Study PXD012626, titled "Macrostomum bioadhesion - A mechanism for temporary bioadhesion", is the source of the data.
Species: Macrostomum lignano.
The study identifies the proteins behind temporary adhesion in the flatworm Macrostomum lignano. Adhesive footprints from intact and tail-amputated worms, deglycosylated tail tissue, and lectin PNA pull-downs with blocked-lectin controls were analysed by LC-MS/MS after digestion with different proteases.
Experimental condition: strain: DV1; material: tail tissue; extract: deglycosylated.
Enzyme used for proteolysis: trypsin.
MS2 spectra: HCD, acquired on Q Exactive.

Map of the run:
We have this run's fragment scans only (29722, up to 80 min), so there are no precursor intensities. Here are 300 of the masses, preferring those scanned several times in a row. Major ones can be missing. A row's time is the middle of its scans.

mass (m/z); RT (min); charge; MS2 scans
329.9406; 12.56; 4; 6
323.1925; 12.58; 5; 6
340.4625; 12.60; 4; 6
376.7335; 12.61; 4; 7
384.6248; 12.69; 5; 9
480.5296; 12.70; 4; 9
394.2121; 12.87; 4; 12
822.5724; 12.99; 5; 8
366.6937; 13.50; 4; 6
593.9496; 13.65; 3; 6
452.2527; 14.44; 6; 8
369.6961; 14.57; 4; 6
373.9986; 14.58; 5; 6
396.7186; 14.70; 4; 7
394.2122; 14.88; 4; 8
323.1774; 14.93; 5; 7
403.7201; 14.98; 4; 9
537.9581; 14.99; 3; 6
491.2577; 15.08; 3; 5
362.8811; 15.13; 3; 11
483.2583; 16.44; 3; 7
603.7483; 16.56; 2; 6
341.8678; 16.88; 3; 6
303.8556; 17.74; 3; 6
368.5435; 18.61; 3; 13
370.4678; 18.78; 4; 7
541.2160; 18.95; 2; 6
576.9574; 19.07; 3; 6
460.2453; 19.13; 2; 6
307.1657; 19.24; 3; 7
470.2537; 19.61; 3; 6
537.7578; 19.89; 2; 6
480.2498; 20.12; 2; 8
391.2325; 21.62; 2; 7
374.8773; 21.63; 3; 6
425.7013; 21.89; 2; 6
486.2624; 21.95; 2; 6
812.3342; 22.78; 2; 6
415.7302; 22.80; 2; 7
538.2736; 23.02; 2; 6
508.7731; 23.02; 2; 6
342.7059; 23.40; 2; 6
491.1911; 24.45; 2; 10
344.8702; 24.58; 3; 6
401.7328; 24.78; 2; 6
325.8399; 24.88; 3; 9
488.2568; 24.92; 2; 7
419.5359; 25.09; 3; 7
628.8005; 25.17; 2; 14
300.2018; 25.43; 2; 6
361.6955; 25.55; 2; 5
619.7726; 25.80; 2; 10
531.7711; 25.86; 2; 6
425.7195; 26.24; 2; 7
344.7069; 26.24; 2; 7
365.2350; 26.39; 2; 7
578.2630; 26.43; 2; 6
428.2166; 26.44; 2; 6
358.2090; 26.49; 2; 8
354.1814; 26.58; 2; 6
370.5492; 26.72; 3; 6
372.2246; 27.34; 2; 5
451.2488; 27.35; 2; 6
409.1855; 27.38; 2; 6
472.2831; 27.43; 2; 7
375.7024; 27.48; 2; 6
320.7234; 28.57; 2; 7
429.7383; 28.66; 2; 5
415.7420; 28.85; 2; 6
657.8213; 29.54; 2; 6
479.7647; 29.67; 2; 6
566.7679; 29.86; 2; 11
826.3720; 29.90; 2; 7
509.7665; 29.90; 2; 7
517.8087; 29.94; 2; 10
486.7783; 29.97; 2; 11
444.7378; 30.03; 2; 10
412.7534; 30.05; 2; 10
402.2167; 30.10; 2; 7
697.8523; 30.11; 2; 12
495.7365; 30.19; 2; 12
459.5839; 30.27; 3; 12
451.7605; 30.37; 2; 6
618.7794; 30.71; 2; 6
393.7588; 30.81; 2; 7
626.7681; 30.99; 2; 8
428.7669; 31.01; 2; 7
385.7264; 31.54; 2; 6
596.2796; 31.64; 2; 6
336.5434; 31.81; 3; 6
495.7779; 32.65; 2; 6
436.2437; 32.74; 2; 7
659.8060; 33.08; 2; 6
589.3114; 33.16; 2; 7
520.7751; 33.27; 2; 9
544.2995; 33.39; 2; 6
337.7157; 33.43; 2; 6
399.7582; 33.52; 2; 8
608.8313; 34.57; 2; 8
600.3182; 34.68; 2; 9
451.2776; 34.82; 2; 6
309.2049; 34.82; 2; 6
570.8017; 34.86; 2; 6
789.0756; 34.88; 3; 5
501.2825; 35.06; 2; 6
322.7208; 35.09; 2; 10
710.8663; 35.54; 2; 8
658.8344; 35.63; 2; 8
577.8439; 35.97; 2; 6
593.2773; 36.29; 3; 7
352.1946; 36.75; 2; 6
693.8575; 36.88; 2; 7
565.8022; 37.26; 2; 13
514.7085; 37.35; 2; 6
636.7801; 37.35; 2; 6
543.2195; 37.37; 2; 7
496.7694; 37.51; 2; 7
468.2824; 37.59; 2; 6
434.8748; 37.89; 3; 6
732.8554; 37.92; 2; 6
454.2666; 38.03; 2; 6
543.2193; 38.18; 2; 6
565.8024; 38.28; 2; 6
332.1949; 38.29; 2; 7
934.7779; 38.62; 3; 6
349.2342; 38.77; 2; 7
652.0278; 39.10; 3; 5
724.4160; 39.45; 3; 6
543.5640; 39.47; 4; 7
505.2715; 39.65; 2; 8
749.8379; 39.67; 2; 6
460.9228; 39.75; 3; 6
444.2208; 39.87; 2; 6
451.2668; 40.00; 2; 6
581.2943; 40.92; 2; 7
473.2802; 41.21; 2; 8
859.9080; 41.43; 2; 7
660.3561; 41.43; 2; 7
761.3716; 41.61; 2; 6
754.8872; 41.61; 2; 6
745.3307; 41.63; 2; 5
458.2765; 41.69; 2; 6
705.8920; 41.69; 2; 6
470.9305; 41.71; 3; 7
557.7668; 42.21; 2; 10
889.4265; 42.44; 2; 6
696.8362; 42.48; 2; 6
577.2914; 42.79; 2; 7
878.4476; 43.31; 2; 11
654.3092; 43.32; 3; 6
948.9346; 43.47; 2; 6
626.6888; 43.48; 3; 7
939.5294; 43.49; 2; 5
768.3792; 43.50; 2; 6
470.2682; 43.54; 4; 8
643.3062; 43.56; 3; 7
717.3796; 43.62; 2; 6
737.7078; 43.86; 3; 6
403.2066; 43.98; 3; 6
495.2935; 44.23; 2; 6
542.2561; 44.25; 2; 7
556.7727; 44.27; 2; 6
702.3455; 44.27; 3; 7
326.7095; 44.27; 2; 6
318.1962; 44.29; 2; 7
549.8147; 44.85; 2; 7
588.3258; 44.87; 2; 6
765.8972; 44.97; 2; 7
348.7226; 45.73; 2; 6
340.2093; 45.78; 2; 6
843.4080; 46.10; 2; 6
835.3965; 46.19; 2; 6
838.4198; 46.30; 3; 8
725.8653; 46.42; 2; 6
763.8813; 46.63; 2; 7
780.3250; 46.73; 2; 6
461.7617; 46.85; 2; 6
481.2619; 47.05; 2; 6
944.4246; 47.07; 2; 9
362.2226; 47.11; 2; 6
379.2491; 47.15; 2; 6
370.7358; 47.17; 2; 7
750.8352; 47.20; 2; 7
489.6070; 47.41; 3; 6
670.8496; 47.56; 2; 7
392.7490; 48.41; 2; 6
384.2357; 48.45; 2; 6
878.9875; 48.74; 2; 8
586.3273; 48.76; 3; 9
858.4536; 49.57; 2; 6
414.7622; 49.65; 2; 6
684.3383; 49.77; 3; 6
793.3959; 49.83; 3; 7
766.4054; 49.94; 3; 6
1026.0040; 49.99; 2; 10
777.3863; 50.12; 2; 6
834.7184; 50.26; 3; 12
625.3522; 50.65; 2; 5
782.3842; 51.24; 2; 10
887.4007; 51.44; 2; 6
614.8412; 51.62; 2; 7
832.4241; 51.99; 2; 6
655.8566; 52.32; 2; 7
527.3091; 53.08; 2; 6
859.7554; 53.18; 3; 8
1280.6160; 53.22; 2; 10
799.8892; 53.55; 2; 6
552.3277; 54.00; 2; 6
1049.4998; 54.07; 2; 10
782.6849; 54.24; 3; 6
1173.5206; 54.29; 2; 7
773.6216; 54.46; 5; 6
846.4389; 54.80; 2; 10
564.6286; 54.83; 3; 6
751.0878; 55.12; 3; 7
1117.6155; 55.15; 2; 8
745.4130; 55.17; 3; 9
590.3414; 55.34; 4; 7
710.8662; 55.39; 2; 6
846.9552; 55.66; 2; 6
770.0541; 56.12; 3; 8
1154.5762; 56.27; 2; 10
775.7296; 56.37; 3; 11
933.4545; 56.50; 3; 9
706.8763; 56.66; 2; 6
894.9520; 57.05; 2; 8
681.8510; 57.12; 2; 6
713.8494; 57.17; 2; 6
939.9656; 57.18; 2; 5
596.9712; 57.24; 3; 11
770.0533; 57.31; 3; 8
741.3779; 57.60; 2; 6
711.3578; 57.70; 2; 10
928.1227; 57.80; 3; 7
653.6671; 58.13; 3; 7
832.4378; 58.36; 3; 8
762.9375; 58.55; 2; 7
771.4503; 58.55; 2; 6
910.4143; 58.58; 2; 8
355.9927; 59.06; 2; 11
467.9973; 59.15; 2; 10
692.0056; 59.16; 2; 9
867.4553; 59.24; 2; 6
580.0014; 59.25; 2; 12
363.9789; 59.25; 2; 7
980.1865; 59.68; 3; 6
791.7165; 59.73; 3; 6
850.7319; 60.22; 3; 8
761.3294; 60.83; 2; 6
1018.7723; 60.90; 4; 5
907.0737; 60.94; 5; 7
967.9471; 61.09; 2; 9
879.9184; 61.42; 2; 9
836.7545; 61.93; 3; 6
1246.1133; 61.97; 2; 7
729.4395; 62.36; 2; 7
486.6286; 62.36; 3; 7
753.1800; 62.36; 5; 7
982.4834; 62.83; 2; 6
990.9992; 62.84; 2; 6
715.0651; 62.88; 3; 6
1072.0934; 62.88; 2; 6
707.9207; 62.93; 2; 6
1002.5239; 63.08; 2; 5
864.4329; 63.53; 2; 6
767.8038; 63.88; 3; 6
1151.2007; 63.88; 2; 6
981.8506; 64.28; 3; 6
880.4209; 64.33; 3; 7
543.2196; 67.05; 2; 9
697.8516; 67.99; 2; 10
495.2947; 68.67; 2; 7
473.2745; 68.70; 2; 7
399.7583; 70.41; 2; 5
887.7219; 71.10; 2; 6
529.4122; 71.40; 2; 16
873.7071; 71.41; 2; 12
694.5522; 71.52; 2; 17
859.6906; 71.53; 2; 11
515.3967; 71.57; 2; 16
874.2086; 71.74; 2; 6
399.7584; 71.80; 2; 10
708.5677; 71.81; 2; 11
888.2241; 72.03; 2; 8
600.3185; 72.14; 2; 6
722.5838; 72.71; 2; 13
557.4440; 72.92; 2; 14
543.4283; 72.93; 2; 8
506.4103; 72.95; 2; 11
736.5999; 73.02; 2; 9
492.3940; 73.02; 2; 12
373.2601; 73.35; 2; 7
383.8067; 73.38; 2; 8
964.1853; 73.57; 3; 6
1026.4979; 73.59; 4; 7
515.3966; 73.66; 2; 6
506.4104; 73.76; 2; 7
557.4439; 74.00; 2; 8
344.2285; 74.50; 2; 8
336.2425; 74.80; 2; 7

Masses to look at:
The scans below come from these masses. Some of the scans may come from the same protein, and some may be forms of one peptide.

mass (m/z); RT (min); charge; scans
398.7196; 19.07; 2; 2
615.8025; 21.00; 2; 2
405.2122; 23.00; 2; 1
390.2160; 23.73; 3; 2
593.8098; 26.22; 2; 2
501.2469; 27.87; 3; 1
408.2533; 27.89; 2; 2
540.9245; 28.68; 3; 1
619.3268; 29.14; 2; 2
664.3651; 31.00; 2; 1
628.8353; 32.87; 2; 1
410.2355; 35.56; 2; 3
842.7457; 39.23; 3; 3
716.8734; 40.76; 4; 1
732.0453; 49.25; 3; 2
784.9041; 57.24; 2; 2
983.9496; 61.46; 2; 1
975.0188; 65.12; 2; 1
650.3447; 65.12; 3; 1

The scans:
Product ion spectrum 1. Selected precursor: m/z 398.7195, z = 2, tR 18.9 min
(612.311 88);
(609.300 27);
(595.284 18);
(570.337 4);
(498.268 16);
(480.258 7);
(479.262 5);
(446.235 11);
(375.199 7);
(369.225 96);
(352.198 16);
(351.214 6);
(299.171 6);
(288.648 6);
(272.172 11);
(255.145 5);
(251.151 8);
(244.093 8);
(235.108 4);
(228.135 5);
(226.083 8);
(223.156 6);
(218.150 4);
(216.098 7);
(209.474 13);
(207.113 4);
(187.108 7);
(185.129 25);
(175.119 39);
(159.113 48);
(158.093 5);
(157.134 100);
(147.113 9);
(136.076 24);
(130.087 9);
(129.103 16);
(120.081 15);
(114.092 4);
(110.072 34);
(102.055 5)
Candidates, best first:
* ALNEPPR	99%
From: GPN-loop GTPase 3 (A0A1I8I3L8)
Peak annotations: 175.12 y1; 272.17 y2; 369.23 y3; 498.27 y4; 612.31 y5; 185.13 b2; 299.17 b3; 158.09 y1-17; 255.15 y2-17; 351.21 y3-18; 352.20 y3-17; 480.26 y4-18; 595.28 y5-17; 157.13 a2; 216.10 int. NE-28; 226.08 int. NE-18; 228.14 int. LN; 244.09 int. NE; 102.06 immonium E

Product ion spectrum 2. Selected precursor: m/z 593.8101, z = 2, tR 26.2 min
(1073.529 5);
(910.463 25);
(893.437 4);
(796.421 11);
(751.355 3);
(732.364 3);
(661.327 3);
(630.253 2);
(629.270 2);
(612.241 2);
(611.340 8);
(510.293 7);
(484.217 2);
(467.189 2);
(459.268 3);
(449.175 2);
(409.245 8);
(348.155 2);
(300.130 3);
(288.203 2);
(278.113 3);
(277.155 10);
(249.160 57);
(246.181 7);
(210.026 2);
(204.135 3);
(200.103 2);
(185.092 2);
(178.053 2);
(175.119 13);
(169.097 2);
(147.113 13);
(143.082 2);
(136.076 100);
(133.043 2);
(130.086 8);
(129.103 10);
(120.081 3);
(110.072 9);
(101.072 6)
Candidates, best first:
* LYNGQTTYVK	99%
From: UPAR/Ly6 domain-containing protein (BOX15_Mlig021166g1, A0A267DPL4)
Peak annotations: 147.11 y1; 246.18 y2; 409.25 y3; 510.29 y4; 611.34 y5; 796.42 y7; 910.46 y8; 1073.53 y9; 277.16 b2; 129.10 y1-18; 130.09 y1-17; 893.44 y8-17; 249.16 a2; 278.11 int. YN; 300.13 int. NGQ; 101.07 immonium Q; 136.08 immonium Y

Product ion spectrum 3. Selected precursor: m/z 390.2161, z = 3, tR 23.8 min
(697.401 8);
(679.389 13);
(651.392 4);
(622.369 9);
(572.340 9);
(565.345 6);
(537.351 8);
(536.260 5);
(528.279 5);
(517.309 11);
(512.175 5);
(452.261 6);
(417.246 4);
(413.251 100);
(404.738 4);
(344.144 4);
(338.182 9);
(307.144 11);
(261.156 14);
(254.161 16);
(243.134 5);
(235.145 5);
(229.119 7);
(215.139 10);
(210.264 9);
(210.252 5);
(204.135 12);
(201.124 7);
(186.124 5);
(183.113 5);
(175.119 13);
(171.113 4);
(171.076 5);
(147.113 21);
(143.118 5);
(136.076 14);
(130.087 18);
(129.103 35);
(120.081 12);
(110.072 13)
Candidates, best first:
* IDDPRPTIGGK	99%
From: Uncharacterized protein (BOX15_Mlig003433g1, A0A267EUT6)
Peak annotations: 147.11 y1; 204.14 y2; 261.16 y3; 572.34 y6; 413.25 y8^2+; 528.28 y10^2+; 229.12 b2; 344.14 b3; 129.10 y1-18; 130.09 y1-17; 186.12 y2-18; 404.74 y8-17^2+; 201.12 a2; 143.12 int. IG-28; 171.11 int. IG; 215.14 int. TI; 254.16 int. PR; 452.26 int. PRPT; 565.35 int. PRPTI; 622.37 int. PRPTIG

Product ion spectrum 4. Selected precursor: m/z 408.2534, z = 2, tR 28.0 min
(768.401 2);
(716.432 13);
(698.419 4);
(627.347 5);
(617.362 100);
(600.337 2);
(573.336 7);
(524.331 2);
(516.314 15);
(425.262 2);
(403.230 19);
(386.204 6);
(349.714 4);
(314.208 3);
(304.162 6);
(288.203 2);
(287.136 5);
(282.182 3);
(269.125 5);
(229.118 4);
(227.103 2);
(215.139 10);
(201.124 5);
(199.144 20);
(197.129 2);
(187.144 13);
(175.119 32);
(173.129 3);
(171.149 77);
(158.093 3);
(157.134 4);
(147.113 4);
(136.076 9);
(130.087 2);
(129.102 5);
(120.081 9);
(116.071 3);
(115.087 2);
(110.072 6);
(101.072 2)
Candidates, best first:
* VVTLVER	99%
From: Uncharacterized protein (BOX15_Mlig003433g1, A0A267EUT6)
Peak annotations: 175.12 y1; 304.16 y2; 403.23 y3; 516.31 y4; 617.36 y5; 716.43 y6; 199.14 b2; 158.09 y1-17; 287.14 y2-17; 386.20 y3-17; 600.34 y5-17; 698.42 y6-18; 349.71 y6-18^2+; 282.18 b3-18; 171.15 a2; 173.13 int. VT-28; 187.14 int. TL-28; 197.13 int. TL-18; 201.12 int. VT; 215.14 int. TL; 229.12 int. VE; 314.21 int. VTL

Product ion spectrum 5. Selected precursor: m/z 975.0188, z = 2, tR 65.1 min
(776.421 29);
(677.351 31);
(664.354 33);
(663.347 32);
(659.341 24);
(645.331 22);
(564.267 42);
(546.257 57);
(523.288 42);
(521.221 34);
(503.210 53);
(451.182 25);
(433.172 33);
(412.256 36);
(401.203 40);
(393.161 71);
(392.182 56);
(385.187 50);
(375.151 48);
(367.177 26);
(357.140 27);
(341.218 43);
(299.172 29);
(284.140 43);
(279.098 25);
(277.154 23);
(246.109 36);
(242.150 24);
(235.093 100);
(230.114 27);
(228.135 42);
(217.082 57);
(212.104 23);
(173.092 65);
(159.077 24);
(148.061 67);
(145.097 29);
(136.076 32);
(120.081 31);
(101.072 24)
Candidates, best first:
* TAIDYLVQALNLLQTGSE	99%
From: Vta1/callose synthase N-terminal domain-containing protein (BOX15_Mlig013022g2, A0A267FSP7)
Peak annotations: 148.06 y1; 235.09 y2; 393.16 y4; 521.22 y5; 173.09 b2; 401.20 b4; 564.27 b5; 677.35 b6; 776.42 b7; 217.08 y2-18; 375.15 y4-18; 503.21 y5-18; 546.26 b5-18; 659.34 b6-18; 145.10 a2; 159.08 int. TG; 212.10 int. QT-18; 228.14 int. VQ; 230.11 int. QT; 242.15 int. LQ; 246.11 int. TGS; 277.15 int. YL; 279.10 int. DY; 299.17 int. VQA; 341.22 int. LVQ; 392.18 int. IDY; 412.26 int. LVQA; 101.07 immonium Q; 136.08 immonium Y

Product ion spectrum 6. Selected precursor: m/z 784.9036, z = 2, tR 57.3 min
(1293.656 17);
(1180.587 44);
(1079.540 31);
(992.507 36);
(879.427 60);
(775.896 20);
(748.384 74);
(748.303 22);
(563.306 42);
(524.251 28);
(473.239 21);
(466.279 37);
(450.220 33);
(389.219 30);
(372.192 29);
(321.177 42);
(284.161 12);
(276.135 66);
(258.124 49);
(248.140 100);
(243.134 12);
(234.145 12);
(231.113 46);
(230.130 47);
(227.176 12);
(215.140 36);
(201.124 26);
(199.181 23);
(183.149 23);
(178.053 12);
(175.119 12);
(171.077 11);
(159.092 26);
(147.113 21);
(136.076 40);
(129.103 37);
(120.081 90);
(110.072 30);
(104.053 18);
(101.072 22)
Candidates, best first:
* QFLTSLMGQLESSK	99%
From: Vta1/callose synthase N-terminal domain-containing protein (BOX15_Mlig013022g2, A0A267FSP7)
Peak annotations: 147.11 y1; 234.15 y2; 321.18 y3; 450.22 y4; 563.31 y5; 748.38 y7; 879.43 y8; 992.51 y9; 1079.54 y10; 1180.59 y11; 276.14 b2; 389.22 b3; 129.10 y1-18; 258.12 b2-18; 372.19 b3-17; 473.24 b4-17; 101.07 a1; 248.14 a2; 775.90 p-18^2+; 201.12 int. SL; 215.14 int. LT; 243.13 int. LE; 104.05 immonium M; 120.08 immonium F

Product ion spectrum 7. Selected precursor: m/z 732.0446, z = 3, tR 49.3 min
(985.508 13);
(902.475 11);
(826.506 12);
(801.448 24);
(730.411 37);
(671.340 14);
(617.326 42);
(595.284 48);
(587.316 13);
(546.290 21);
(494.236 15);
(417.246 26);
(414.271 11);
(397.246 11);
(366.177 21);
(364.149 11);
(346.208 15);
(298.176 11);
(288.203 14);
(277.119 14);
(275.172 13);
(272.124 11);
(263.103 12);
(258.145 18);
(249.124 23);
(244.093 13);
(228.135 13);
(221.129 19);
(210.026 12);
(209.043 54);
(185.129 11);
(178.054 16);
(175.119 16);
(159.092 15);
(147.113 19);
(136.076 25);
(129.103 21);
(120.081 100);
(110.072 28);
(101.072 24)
Candidates, best first:
* DLHQTPPLTFDQALAEAAQK	99%
From: Uncharacterized protein (BOX15_Mlig003433g1, A0A267EUT6)
Peak annotations: 147.11 y1; 275.17 y2; 346.21 y3; 417.25 y4; 546.29 y5; 617.33 y6; 730.41 y7; 801.45 y8; 366.18 b3; 494.24 b4; 595.28 b5; 902.48 b8; 129.10 y1-18; 258.15 y2-17; 985.51 b9-18; 185.13 int. AL; 221.13 int. TF-28; 244.09 int. DQ; 249.12 int. TF; 263.10 int. FD; 272.12 int. AEA; 364.15 int. TFD; 671.34 int. PPLTFD; 101.07 immonium Q; 110.07 immonium H; 120.08 immonium F

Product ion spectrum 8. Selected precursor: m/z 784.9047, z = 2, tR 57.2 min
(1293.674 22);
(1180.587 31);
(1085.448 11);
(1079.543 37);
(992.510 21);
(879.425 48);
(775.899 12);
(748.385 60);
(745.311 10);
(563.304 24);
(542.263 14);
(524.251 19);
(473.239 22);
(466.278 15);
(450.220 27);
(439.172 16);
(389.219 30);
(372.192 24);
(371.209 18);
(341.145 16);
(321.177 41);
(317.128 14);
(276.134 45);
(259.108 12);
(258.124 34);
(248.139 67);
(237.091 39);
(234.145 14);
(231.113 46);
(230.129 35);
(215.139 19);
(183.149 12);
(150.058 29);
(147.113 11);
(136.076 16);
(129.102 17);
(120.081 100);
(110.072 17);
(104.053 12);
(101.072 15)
The same precursor as scan 6 and at about the same time. Shared peaks include scan 6's y3, y4, y5, y7, y8, y9, y10 and y11.
Candidates, best first:
* QFLTSLMGQLESSK	99%
From: Vta1/callose synthase N-terminal domain-containing protein (BOX15_Mlig013022g2, A0A267FSP7)
Peak annotations: 147.11 y1; 234.15 y2; 321.18 y3; 450.22 y4; 563.30 y5; 748.39 y7; 879.43 y8; 992.51 y9; 1079.54 y10; 1180.59 y11; 1293.67 y12; 276.13 b2; 389.22 b3; 129.10 y1-18; 258.12 b2-18; 259.11 b2-17; 371.21 b3-18; 372.19 b3-17; 473.24 b4-17; 101.07 a1; 248.14 a2; 775.90 p-18^2+; 215.14 int. LT; 317.13 int. MGQ; 104.05 immonium M; 120.08 immonium F

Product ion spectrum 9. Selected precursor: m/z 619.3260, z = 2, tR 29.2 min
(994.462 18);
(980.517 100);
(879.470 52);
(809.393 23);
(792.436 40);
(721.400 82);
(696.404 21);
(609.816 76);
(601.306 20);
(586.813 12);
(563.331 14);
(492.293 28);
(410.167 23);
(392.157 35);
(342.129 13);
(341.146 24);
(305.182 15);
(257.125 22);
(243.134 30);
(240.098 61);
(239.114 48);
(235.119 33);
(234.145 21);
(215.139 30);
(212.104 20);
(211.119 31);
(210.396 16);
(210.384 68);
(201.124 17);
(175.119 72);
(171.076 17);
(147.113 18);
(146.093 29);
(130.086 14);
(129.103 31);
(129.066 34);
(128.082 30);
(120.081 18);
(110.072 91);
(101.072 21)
Candidates, best first:
* QQTSATGAGFIR as its M+1 isotope	90%
Peak annotations: 175.12 y1; 492.29 y4; 563.33 y5; 721.40 y7; 792.44 y8; 879.47 y9; 980.52 y10; 257.13 b2; 239.11 b2-18; 240.10 b2-17; 341.15 b3-17; 101.07 a1; 609.82 p-18^2+; 129.07 int. GA; 120.08 immonium F

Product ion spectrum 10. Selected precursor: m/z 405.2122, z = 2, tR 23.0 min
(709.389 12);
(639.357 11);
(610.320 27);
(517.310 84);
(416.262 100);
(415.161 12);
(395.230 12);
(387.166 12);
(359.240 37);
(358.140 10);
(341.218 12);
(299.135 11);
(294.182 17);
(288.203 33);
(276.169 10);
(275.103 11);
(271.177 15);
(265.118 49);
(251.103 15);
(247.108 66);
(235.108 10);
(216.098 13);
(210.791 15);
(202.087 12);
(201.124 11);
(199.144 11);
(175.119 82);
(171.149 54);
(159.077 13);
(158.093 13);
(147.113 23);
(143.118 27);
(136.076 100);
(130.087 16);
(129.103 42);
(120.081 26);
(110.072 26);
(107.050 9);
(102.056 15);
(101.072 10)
Candidates, best first:
* EYTGALR	95%
From: Uncharacterized protein (BOX15_Mlig003433g1, A0A267EUT6)
Peak annotations: 175.12 y1; 288.20 y2; 359.24 y3; 416.26 y4; 517.31 y5; 158.09 y1-17; 271.18 y2-17; 275.10 b2-18; 102.06 a1; 265.12 a2; 159.08 int. TG; 136.08 immonium Y

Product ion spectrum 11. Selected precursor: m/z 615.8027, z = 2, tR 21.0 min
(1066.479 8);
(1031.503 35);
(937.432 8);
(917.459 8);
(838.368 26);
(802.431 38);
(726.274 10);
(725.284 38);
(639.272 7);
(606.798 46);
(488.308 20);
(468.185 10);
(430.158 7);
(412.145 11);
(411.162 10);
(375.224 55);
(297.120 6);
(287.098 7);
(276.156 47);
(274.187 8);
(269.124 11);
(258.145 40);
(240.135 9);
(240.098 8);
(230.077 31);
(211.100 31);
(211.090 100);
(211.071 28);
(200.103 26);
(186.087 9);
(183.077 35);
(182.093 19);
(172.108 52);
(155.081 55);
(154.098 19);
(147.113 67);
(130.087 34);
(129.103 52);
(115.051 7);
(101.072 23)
Candidates, best first:
* QAGGDGQEIVEK	99%
From: Uncharacterized protein (BOX15_Mlig003433g1, A0A267EUT6)
Peak annotations: 147.11 y1; 276.16 y2; 375.22 y3; 488.31 y4; 802.43 y7; 917.46 y8; 1031.50 y10; 200.10 b2; 129.10 y1-18; 130.09 y1-17; 258.15 y2-18; 182.09 b2-18; 183.08 b2-17; 240.10 b3-17; 297.12 b4-17; 411.16 b5-18; 412.15 b5-17; 468.19 b6-18; 725.28 b8-18; 726.27 b8-17; 838.37 b9-18; 937.43 b10-18; 1066.48 b11-18; 101.07 a1; 172.11 a2; 606.80 p-18^2+; 115.05 int. GG; 186.09 int. GQ; 230.08 int. GGD; 287.10 int. GGDG; 430.16 int. DGQE

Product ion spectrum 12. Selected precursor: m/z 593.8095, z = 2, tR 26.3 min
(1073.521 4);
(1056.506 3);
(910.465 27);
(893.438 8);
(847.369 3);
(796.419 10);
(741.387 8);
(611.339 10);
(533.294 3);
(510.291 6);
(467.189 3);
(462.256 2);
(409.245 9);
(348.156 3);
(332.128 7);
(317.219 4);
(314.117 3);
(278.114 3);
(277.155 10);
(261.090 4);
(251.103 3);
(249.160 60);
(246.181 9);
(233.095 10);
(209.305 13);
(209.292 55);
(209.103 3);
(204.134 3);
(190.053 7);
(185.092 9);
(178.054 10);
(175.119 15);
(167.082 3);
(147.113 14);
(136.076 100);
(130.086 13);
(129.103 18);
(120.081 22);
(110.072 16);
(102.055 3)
Same precursor as scan 2 and at about the same time. Recurring here: that scan's y1, y2, y3, y4, y5, y7, y8 and y9.
Candidates, best first:
* LYNGQTTYVK	99%
From: UPAR/Ly6 domain-containing protein (BOX15_Mlig021166g1, A0A267DPL4)
Peak annotations: 147.11 y1; 246.18 y2; 409.25 y3; 510.29 y4; 611.34 y5; 796.42 y7; 910.47 y8; 1073.52 y9; 277.16 b2; 129.10 y1-18; 130.09 y1-17; 893.44 y8-17; 1056.51 y9-17; 249.16 a2; 278.11 int. YN; 136.08 immonium Y

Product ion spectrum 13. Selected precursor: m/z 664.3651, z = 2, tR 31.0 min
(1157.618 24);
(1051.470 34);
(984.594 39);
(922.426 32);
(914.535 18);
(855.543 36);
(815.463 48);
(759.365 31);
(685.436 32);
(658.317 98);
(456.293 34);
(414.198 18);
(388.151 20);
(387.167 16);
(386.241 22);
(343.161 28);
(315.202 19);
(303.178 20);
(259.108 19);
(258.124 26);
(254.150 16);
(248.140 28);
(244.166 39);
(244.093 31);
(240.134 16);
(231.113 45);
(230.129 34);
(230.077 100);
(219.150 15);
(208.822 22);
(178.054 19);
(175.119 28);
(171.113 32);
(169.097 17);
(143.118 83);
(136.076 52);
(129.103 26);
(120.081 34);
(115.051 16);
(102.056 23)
Candidates, best first:
* AVGGEVGATASLAPK	90%
From: GPN-loop GTPase 3 (A0A1I8I3L8)
Peak annotations: 244.17 y2; 315.20 y3; 815.46 y9; 914.54 y10; 1157.62 y13; 171.11 b2; 414.20 b5; 129.10 y1-18; 143.12 a2; 244.09 int. GGE; 343.16 int. VGGE; 102.06 immonium E

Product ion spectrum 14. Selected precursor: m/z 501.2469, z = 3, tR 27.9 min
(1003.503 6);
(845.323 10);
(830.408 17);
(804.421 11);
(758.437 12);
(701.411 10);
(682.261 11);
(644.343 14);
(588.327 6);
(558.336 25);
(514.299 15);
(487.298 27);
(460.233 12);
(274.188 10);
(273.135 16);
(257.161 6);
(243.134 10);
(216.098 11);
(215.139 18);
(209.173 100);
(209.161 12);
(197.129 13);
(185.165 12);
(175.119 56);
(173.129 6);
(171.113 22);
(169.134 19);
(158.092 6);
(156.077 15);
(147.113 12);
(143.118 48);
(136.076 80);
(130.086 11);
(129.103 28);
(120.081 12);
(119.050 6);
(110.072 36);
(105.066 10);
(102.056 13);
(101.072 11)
Candidates, best first:
* YPTHC(+57.02)ADVANVVR	99%
From: Methionine adenosyltransferase 2 subunit beta (A0A1I8FXB9)
Peak annotations: 175.12 y1; 274.19 y2; 487.30 y4; 558.34 y5; 1003.50 y9; 845.32 b7; 158.09 y1-17; 257.16 y2-17; 682.26 int. PTHC(+57.02)AD; 110.07 immonium H; 136.08 immonium Y

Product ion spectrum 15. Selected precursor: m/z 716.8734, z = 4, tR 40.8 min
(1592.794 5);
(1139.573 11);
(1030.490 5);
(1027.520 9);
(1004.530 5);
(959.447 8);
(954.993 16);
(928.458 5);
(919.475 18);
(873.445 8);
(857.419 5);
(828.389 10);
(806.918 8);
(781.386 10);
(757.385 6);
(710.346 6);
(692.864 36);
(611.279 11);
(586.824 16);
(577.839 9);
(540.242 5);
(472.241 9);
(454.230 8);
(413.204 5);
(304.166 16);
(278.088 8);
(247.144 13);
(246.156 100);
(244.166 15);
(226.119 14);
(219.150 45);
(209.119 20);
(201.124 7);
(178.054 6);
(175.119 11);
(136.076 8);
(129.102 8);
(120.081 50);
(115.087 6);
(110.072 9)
Candidates, best first:
* VFGLSTDHVAPQVEPDSSATLRPVDAR	90%
From: Methionine adenosyltransferase 2 subunit beta (A0A1I8FXB9)
Peak annotations: 175.12 y1; 246.16 y2; 586.82 y11^2+; 692.86 y13^2+; 757.39 y14^2+; 806.92 y15^2+; 919.48 y17^2+; 954.99 y18^2+; 1004.53 y19^2+; 873.45 y25^3+; 247.14 b2; 304.17 b3; 857.42 b8; 1027.52 b10; 219.15 a2; 201.12 int. LS; 226.12 int. PQ; 454.23 int. PQVE; 110.07 immonium H; 120.08 immonium F

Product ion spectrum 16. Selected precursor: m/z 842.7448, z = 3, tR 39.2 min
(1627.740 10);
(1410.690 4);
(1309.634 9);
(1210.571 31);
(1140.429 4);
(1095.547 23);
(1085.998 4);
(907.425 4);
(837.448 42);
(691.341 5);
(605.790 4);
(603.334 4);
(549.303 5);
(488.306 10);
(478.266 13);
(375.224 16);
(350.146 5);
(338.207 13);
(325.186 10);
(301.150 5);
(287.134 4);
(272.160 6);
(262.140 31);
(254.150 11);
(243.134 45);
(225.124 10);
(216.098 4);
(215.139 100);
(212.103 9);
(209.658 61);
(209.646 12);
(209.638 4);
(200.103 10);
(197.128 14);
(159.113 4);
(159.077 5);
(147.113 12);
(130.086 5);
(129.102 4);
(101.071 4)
Candidates, best first:
* EILGTAQSVGC(+57.02)TVDGSNPHDIIDK	99%
From: GPN-loop GTPase 3 (A0A1I8I3L8)
Peak annotations: 147.11 y1; 262.14 y2; 375.22 y3; 488.31 y4; 603.33 y5; 837.45 y7; 1095.55 y10; 1210.57 y11; 605.79 y11^2+; 1309.63 y12; 1410.69 y13; 1627.74 y15; 907.43 y17^2+; 1086.00 y21^2+; 243.13 b2; 129.10 y1-18; 130.09 y1-17; 225.12 b2-18; 338.21 b3-18; 215.14 a2; 159.08 int. GT; 200.10 int. AQ; 212.10 int. NP; 216.10 int. QS; 254.15 int. LGT-18; 272.16 int. LGT; 287.13 int. AQS; 301.15 int. TAQ; 350.15 int. PHD; 691.34 int. PHDIID; 101.07 immonium Q

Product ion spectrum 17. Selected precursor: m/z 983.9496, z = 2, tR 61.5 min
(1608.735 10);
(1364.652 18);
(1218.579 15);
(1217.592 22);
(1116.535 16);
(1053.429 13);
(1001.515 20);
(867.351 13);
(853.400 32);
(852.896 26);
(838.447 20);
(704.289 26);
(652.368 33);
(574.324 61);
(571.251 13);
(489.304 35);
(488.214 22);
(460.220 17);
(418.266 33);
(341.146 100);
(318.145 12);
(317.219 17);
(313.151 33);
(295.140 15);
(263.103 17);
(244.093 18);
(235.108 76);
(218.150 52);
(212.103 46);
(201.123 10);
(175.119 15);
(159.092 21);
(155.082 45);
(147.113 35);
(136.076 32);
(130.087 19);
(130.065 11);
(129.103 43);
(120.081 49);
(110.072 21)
Candidates, best first:
* DFPGGEFTDYWYATVAK	99%
From: Uncharacterized protein (BOX15_Mlig003433g1, A0A267EUT6)
Peak annotations: 147.11 y1; 218.15 y2; 317.22 y3; 418.27 y4; 489.30 y5; 652.37 y6; 838.45 y7; 1001.52 y8; 1116.54 y9; 1217.59 y10; 1364.65 y11; 852.90 y15^2+; 263.10 b2; 129.10 y1-18; 130.09 y1-17; 201.12 y2-17; 235.11 a2; 155.08 int. PG; 212.10 int. PGG; 244.09 int. GGE; 341.15 int. PGGE; 488.21 int. PGGEF; 120.08 immonium F; 136.08 immonium Y; 159.09 immonium W; 853.40 y15^2+ isotope

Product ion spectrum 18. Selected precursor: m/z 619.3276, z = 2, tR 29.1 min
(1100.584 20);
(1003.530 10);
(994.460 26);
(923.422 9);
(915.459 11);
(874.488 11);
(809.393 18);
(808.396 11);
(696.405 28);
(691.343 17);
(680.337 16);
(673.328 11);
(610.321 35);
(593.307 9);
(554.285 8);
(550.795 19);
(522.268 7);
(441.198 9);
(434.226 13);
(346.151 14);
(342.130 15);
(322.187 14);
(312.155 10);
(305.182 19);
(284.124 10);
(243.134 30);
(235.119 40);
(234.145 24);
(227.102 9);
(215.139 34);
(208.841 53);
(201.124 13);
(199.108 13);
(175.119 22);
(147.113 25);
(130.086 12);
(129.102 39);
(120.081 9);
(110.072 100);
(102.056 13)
Candidates, best first:
* HPEDVLIEASK	99%
From: Uncharacterized protein (BOX15_Mlig003433g1, A0A267EUT6)
Peak annotations: 147.11 y1; 234.15 y2; 305.18 y3; 434.23 y4; 874.49 y8; 1003.53 y9; 1100.58 y10; 550.80 y10^2+; 235.12 b2; 691.34 b6; 129.10 y1-18; 130.09 y1-17; 322.19 y6-17^2+; 346.15 b3-18; 673.33 b6-18; 915.46 b8-18; 610.32 p-18^2+; 199.11 int. PE-28; 215.14 int. IE-28; 227.10 int. PE; 243.13 int. IE; 342.13 int. PED; 441.20 int. PEDV; 554.29 int. PEDVL; 102.06 immonium E; 110.07 immonium H

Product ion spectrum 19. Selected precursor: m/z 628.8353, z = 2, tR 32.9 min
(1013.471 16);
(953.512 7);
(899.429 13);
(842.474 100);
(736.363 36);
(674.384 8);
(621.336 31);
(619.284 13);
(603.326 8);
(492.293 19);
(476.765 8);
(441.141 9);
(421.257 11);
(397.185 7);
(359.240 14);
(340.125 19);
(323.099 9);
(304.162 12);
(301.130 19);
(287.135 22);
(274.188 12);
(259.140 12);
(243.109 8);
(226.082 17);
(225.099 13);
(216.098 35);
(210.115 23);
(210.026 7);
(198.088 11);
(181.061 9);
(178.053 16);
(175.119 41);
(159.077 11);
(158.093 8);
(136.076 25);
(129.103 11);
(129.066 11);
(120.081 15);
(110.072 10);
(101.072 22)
Candidates, best first:
* TGGAQPASLDALR	99%
From: Class II aldolase/adducin N-terminal domain-containing protein (BOX15_Mlig033566g2, A0A267EC26)
Peak annotations: 175.12 y1; 359.24 y3; 674.38 y6; 842.47 y8; 159.08 b2; 216.10 b3; 287.14 b4; 158.09 y1-17; 953.51 y9-17; 476.77 y9-18^2+; 198.09 b3-18; 397.19 b5-18; 259.14 a4; 101.07 immonium Q
Likely also present: QNNYDEAFVR, 2+, precursor 628.29. Ions: 243.11 b2; 274.19 y2; 421.26 y3; 492.29 y4; 621.34 y5; 736.36 y6; 899.43 y7; 1013.47 y8

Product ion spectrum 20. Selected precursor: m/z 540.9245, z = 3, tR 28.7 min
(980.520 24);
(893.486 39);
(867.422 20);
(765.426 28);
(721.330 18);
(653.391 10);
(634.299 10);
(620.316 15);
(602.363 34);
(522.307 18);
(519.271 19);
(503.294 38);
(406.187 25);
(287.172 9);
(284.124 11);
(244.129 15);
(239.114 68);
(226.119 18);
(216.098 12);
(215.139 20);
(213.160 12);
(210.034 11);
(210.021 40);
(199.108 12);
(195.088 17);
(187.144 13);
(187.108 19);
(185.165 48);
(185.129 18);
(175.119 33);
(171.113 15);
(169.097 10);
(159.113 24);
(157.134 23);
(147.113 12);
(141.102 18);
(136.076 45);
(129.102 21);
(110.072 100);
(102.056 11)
Candidates, best first:
* LAEKDDVESDLAC(+57.02)R	90%
From: Uncharacterized protein (BOX15_Mlig003433g1, A0A267EUT6)
Peak annotations: 175.12 y1; 406.19 y3; 519.27 y4; 634.30 y5; 721.33 y6; 185.13 b2; 157.13 a2; 102.06 immonium E

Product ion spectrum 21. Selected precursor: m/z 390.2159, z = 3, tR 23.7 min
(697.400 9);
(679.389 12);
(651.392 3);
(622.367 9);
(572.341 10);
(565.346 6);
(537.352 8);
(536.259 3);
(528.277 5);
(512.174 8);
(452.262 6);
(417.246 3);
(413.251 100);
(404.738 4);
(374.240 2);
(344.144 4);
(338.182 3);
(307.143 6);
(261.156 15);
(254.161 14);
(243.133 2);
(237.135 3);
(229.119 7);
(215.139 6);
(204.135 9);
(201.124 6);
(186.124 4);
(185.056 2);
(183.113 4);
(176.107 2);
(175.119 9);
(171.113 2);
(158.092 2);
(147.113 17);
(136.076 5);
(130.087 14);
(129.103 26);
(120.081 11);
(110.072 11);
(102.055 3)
Same precursor as scan 3 and at about the same time. The peaks in common include that scan's b2, b3, y1, y2, y3, y6, y8^2+ and y10^2+.
Candidates, best first:
* IDDPRPTIGGK	99%
From: Uncharacterized protein (BOX15_Mlig003433g1, A0A267EUT6)
Peak annotations: 147.11 y1; 204.14 y2; 261.16 y3; 374.24 y4; 572.34 y6; 413.25 y8^2+; 528.28 y10^2+; 229.12 b2; 344.14 b3; 129.10 y1-18; 130.09 y1-17; 186.12 y2-18; 404.74 y8-17^2+; 201.12 a2; 171.11 int. IG; 215.14 int. TI; 254.16 int. PR; 452.26 int. PRPT; 565.35 int. PRPTI; 622.37 int. PRPTIG

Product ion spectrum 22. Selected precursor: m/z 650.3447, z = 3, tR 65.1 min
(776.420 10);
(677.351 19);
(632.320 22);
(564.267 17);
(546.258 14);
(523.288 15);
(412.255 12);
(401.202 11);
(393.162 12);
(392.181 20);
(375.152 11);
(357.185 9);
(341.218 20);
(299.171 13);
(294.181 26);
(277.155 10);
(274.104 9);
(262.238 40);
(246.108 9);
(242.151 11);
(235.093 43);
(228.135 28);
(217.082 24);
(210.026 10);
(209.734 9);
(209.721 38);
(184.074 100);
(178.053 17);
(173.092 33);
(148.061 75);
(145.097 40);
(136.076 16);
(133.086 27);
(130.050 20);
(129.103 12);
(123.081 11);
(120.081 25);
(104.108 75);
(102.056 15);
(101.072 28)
Same neutral mass as scan 5, at another charge and at about the same time. Recurring here: scan 5's b2, b4, b5, b6, b7, y1, y2 and y4.
Candidates, best first:
* TAIDYLVQALNLLQTGSE	90%
From: Vta1/callose synthase N-terminal domain-containing protein (BOX15_Mlig013022g2, A0A267FSP7)
Peak annotations: 148.06 y1; 235.09 y2; 393.16 y4; 173.09 b2; 401.20 b4; 564.27 b5; 677.35 b6; 776.42 b7; 130.05 y1-18; 217.08 y2-18; 274.10 y3-18; 375.15 y4-18; 546.26 b5-18; 145.10 a2; 246.11 int. TGS; 299.17 int. VQA; 341.22 int. LVQ; 392.18 int. IDY; 412.26 int. LVQA; 101.07 immonium Q; 102.06 immonium E; 136.08 immonium Y

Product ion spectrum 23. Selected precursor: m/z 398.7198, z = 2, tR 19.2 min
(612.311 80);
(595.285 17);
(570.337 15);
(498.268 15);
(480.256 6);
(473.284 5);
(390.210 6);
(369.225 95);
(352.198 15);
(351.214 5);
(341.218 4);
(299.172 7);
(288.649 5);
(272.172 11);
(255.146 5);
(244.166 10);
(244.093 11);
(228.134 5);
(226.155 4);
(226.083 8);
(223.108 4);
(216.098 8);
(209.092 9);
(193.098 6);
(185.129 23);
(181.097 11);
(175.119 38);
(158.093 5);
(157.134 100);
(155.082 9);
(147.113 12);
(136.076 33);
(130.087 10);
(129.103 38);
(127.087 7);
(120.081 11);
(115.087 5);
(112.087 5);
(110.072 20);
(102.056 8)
The same precursor as scan 1 and at about the same time. Recurring here: that scan's b2, b3, y1, y2, y3, y4 and y5.
Candidates, best first:
* ALNEPPR	99%
From: GPN-loop GTPase 3 (A0A1I8I3L8)
Peak annotations: 175.12 y1; 272.17 y2; 369.23 y3; 498.27 y4; 612.31 y5; 185.13 b2; 299.17 b3; 158.09 y1-17; 255.15 y2-17; 351.21 y3-18; 352.20 y3-17; 480.26 y4-18; 595.29 y5-17; 157.13 a2; 390.21 p-17^2+; 216.10 int. NE-28; 226.08 int. NE-18; 228.13 int. LN; 244.09 int. NE; 102.06 immonium E; 112.09 immonium R-17

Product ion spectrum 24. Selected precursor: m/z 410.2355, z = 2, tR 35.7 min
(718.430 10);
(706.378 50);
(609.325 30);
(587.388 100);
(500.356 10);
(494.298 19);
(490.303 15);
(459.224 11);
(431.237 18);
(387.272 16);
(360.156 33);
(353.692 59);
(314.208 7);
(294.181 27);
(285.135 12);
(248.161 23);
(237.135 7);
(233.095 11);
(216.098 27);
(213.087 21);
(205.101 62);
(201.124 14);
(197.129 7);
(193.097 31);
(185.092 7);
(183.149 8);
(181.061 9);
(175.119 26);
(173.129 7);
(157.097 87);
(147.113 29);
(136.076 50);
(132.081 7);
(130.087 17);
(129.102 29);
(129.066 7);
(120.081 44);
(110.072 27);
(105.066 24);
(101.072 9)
Candidates, best first:
* LPDFVTK	99%
From: Uncharacterized protein (BOX15_Mlig003433g1, A0A267EUT6)
Peak annotations: 147.11 y1; 248.16 y2; 494.30 y4; 609.33 y5; 706.38 y6; 353.69 y6^2+; 129.10 y1-18; 130.09 y1-17; 183.15 a2; 360.16 int. PDF; 459.22 int. PDFV; 120.08 immonium F

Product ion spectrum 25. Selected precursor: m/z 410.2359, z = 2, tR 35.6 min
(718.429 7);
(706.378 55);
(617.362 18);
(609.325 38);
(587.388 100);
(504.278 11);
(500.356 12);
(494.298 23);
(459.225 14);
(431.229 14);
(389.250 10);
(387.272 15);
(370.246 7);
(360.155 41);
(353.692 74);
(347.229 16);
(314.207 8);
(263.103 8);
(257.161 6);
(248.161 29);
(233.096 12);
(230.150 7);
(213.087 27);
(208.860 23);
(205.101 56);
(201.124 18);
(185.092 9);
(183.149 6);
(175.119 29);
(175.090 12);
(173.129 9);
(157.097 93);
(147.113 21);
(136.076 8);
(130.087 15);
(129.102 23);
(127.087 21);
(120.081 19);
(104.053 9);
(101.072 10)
The same precursor as scan 24 and at about the same time. Recurring here: scan 24's y1, y2, y4, y5, y6 and y6^2+.
Candidates, best first:
* LPDFVTK	99%
From: Uncharacterized protein (BOX15_Mlig003433g1, A0A267EUT6)
Peak annotations: 147.11 y1; 248.16 y2; 347.23 y3; 494.30 y4; 609.33 y5; 706.38 y6; 353.69 y6^2+; 129.10 y1-18; 130.09 y1-17; 230.15 y2-18; 183.15 a2; 360.16 int. PDF; 459.23 int. PDFV; 120.08 immonium F

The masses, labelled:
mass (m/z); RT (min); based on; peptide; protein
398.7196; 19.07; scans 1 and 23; ALNEPPR; GPN-loop GTPase 3 (A0A1I8I3L8)
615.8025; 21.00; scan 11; QAGGDGQEIVEK; Uncharacterized protein (A0A267EUT6)
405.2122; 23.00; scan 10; EYTGALR; Uncharacterized protein (A0A267EUT6)
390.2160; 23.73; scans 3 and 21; IDDPRPTIGGK; Uncharacterized protein (A0A267EUT6)
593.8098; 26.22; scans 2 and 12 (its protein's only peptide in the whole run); LYNGQTTYVK; UPAR/Ly6 domain-containing protein (A0A267DPL4) (rests on one peptide)
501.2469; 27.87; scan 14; YPTHC(+57.02)ADVANVVR; Methionine adenosyltransferase 2 subunit beta (A0A1I8FXB9)
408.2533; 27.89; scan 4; VVTLVER; Uncharacterized protein (A0A267EUT6)
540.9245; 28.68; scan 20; LAEKDDVESDLAC(+57.02)R; Uncharacterized protein (A0A267EUT6)
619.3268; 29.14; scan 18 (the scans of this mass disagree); HPEDVLIEASK; Uncharacterized protein (A0A267EUT6)
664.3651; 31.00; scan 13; AVGGEVGATASLAPK; GPN-loop GTPase 3 (A0A1I8I3L8)
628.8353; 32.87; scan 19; TGGAQPASLDALR; Class II aldolase/adducin N-terminal domain-containing protein (A0A267EC26)
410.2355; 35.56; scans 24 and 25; LPDFVTK; Uncharacterized protein (A0A267EUT6)
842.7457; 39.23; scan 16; EILGTAQSVGC(+57.02)TVDGSNPHDIIDK; GPN-loop GTPase 3 (A0A1I8I3L8)
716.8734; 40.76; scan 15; VFGLSTDHVAPQVEPDSSATLRPVDAR; Methionine adenosyltransferase 2 subunit beta (A0A1I8FXB9)
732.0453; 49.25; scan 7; DLHQTPPLTFDQALAEAAQK; Uncharacterized protein (A0A267EUT6)
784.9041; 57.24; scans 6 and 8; QFLTSLMGQLESSK; Vta1/callose synthase N-terminal domain-containing protein (A0A267FSP7)
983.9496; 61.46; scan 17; DFPGGEFTDYWYATVAK; Uncharacterized protein (A0A267EUT6)
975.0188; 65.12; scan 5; TAIDYLVQALNLLQTGSE; Vta1/callose synthase N-terminal domain-containing protein (A0A267FSP7)
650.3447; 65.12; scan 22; TAIDYLVQALNLLQTGSE; Vta1/callose synthase N-terminal domain-containing protein (A0A267FSP7)

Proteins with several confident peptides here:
- Scans 1, 13, 16 and 23: 3 peptides of GPN-loop GTPase 3 (A0A1I8I3L8). These scans cover residues 17-31, 84-90 and 131-154 of its 466 residues.
- Scans 3, 4, 7, 10, 11, 17, 18, 20, 21, 24 and 25: 9 peptides of Uncharacterized protein (BOX15_Mlig003433g1, A0A267EUT6). These scans cover residues 17-36, 41-54, 71-87, 156-196, 206-212 and 228-234 of its 235 residues.
- Scans 5, 6, 8 and 22: 2 peptides of Vta1/callose synthase N-terminal domain-containing protein (BOX15_Mlig013022g2, A0A267FSP7). These scans cover residues 53-66 and 280-297 of its 297 residues.
- Scans 14 and 15: 2 peptides of Methionine adenosyltransferase 2 subunit beta (A0A1I8FXB9). These scans cover residues 196-208 and 242-268 of its 300 residues.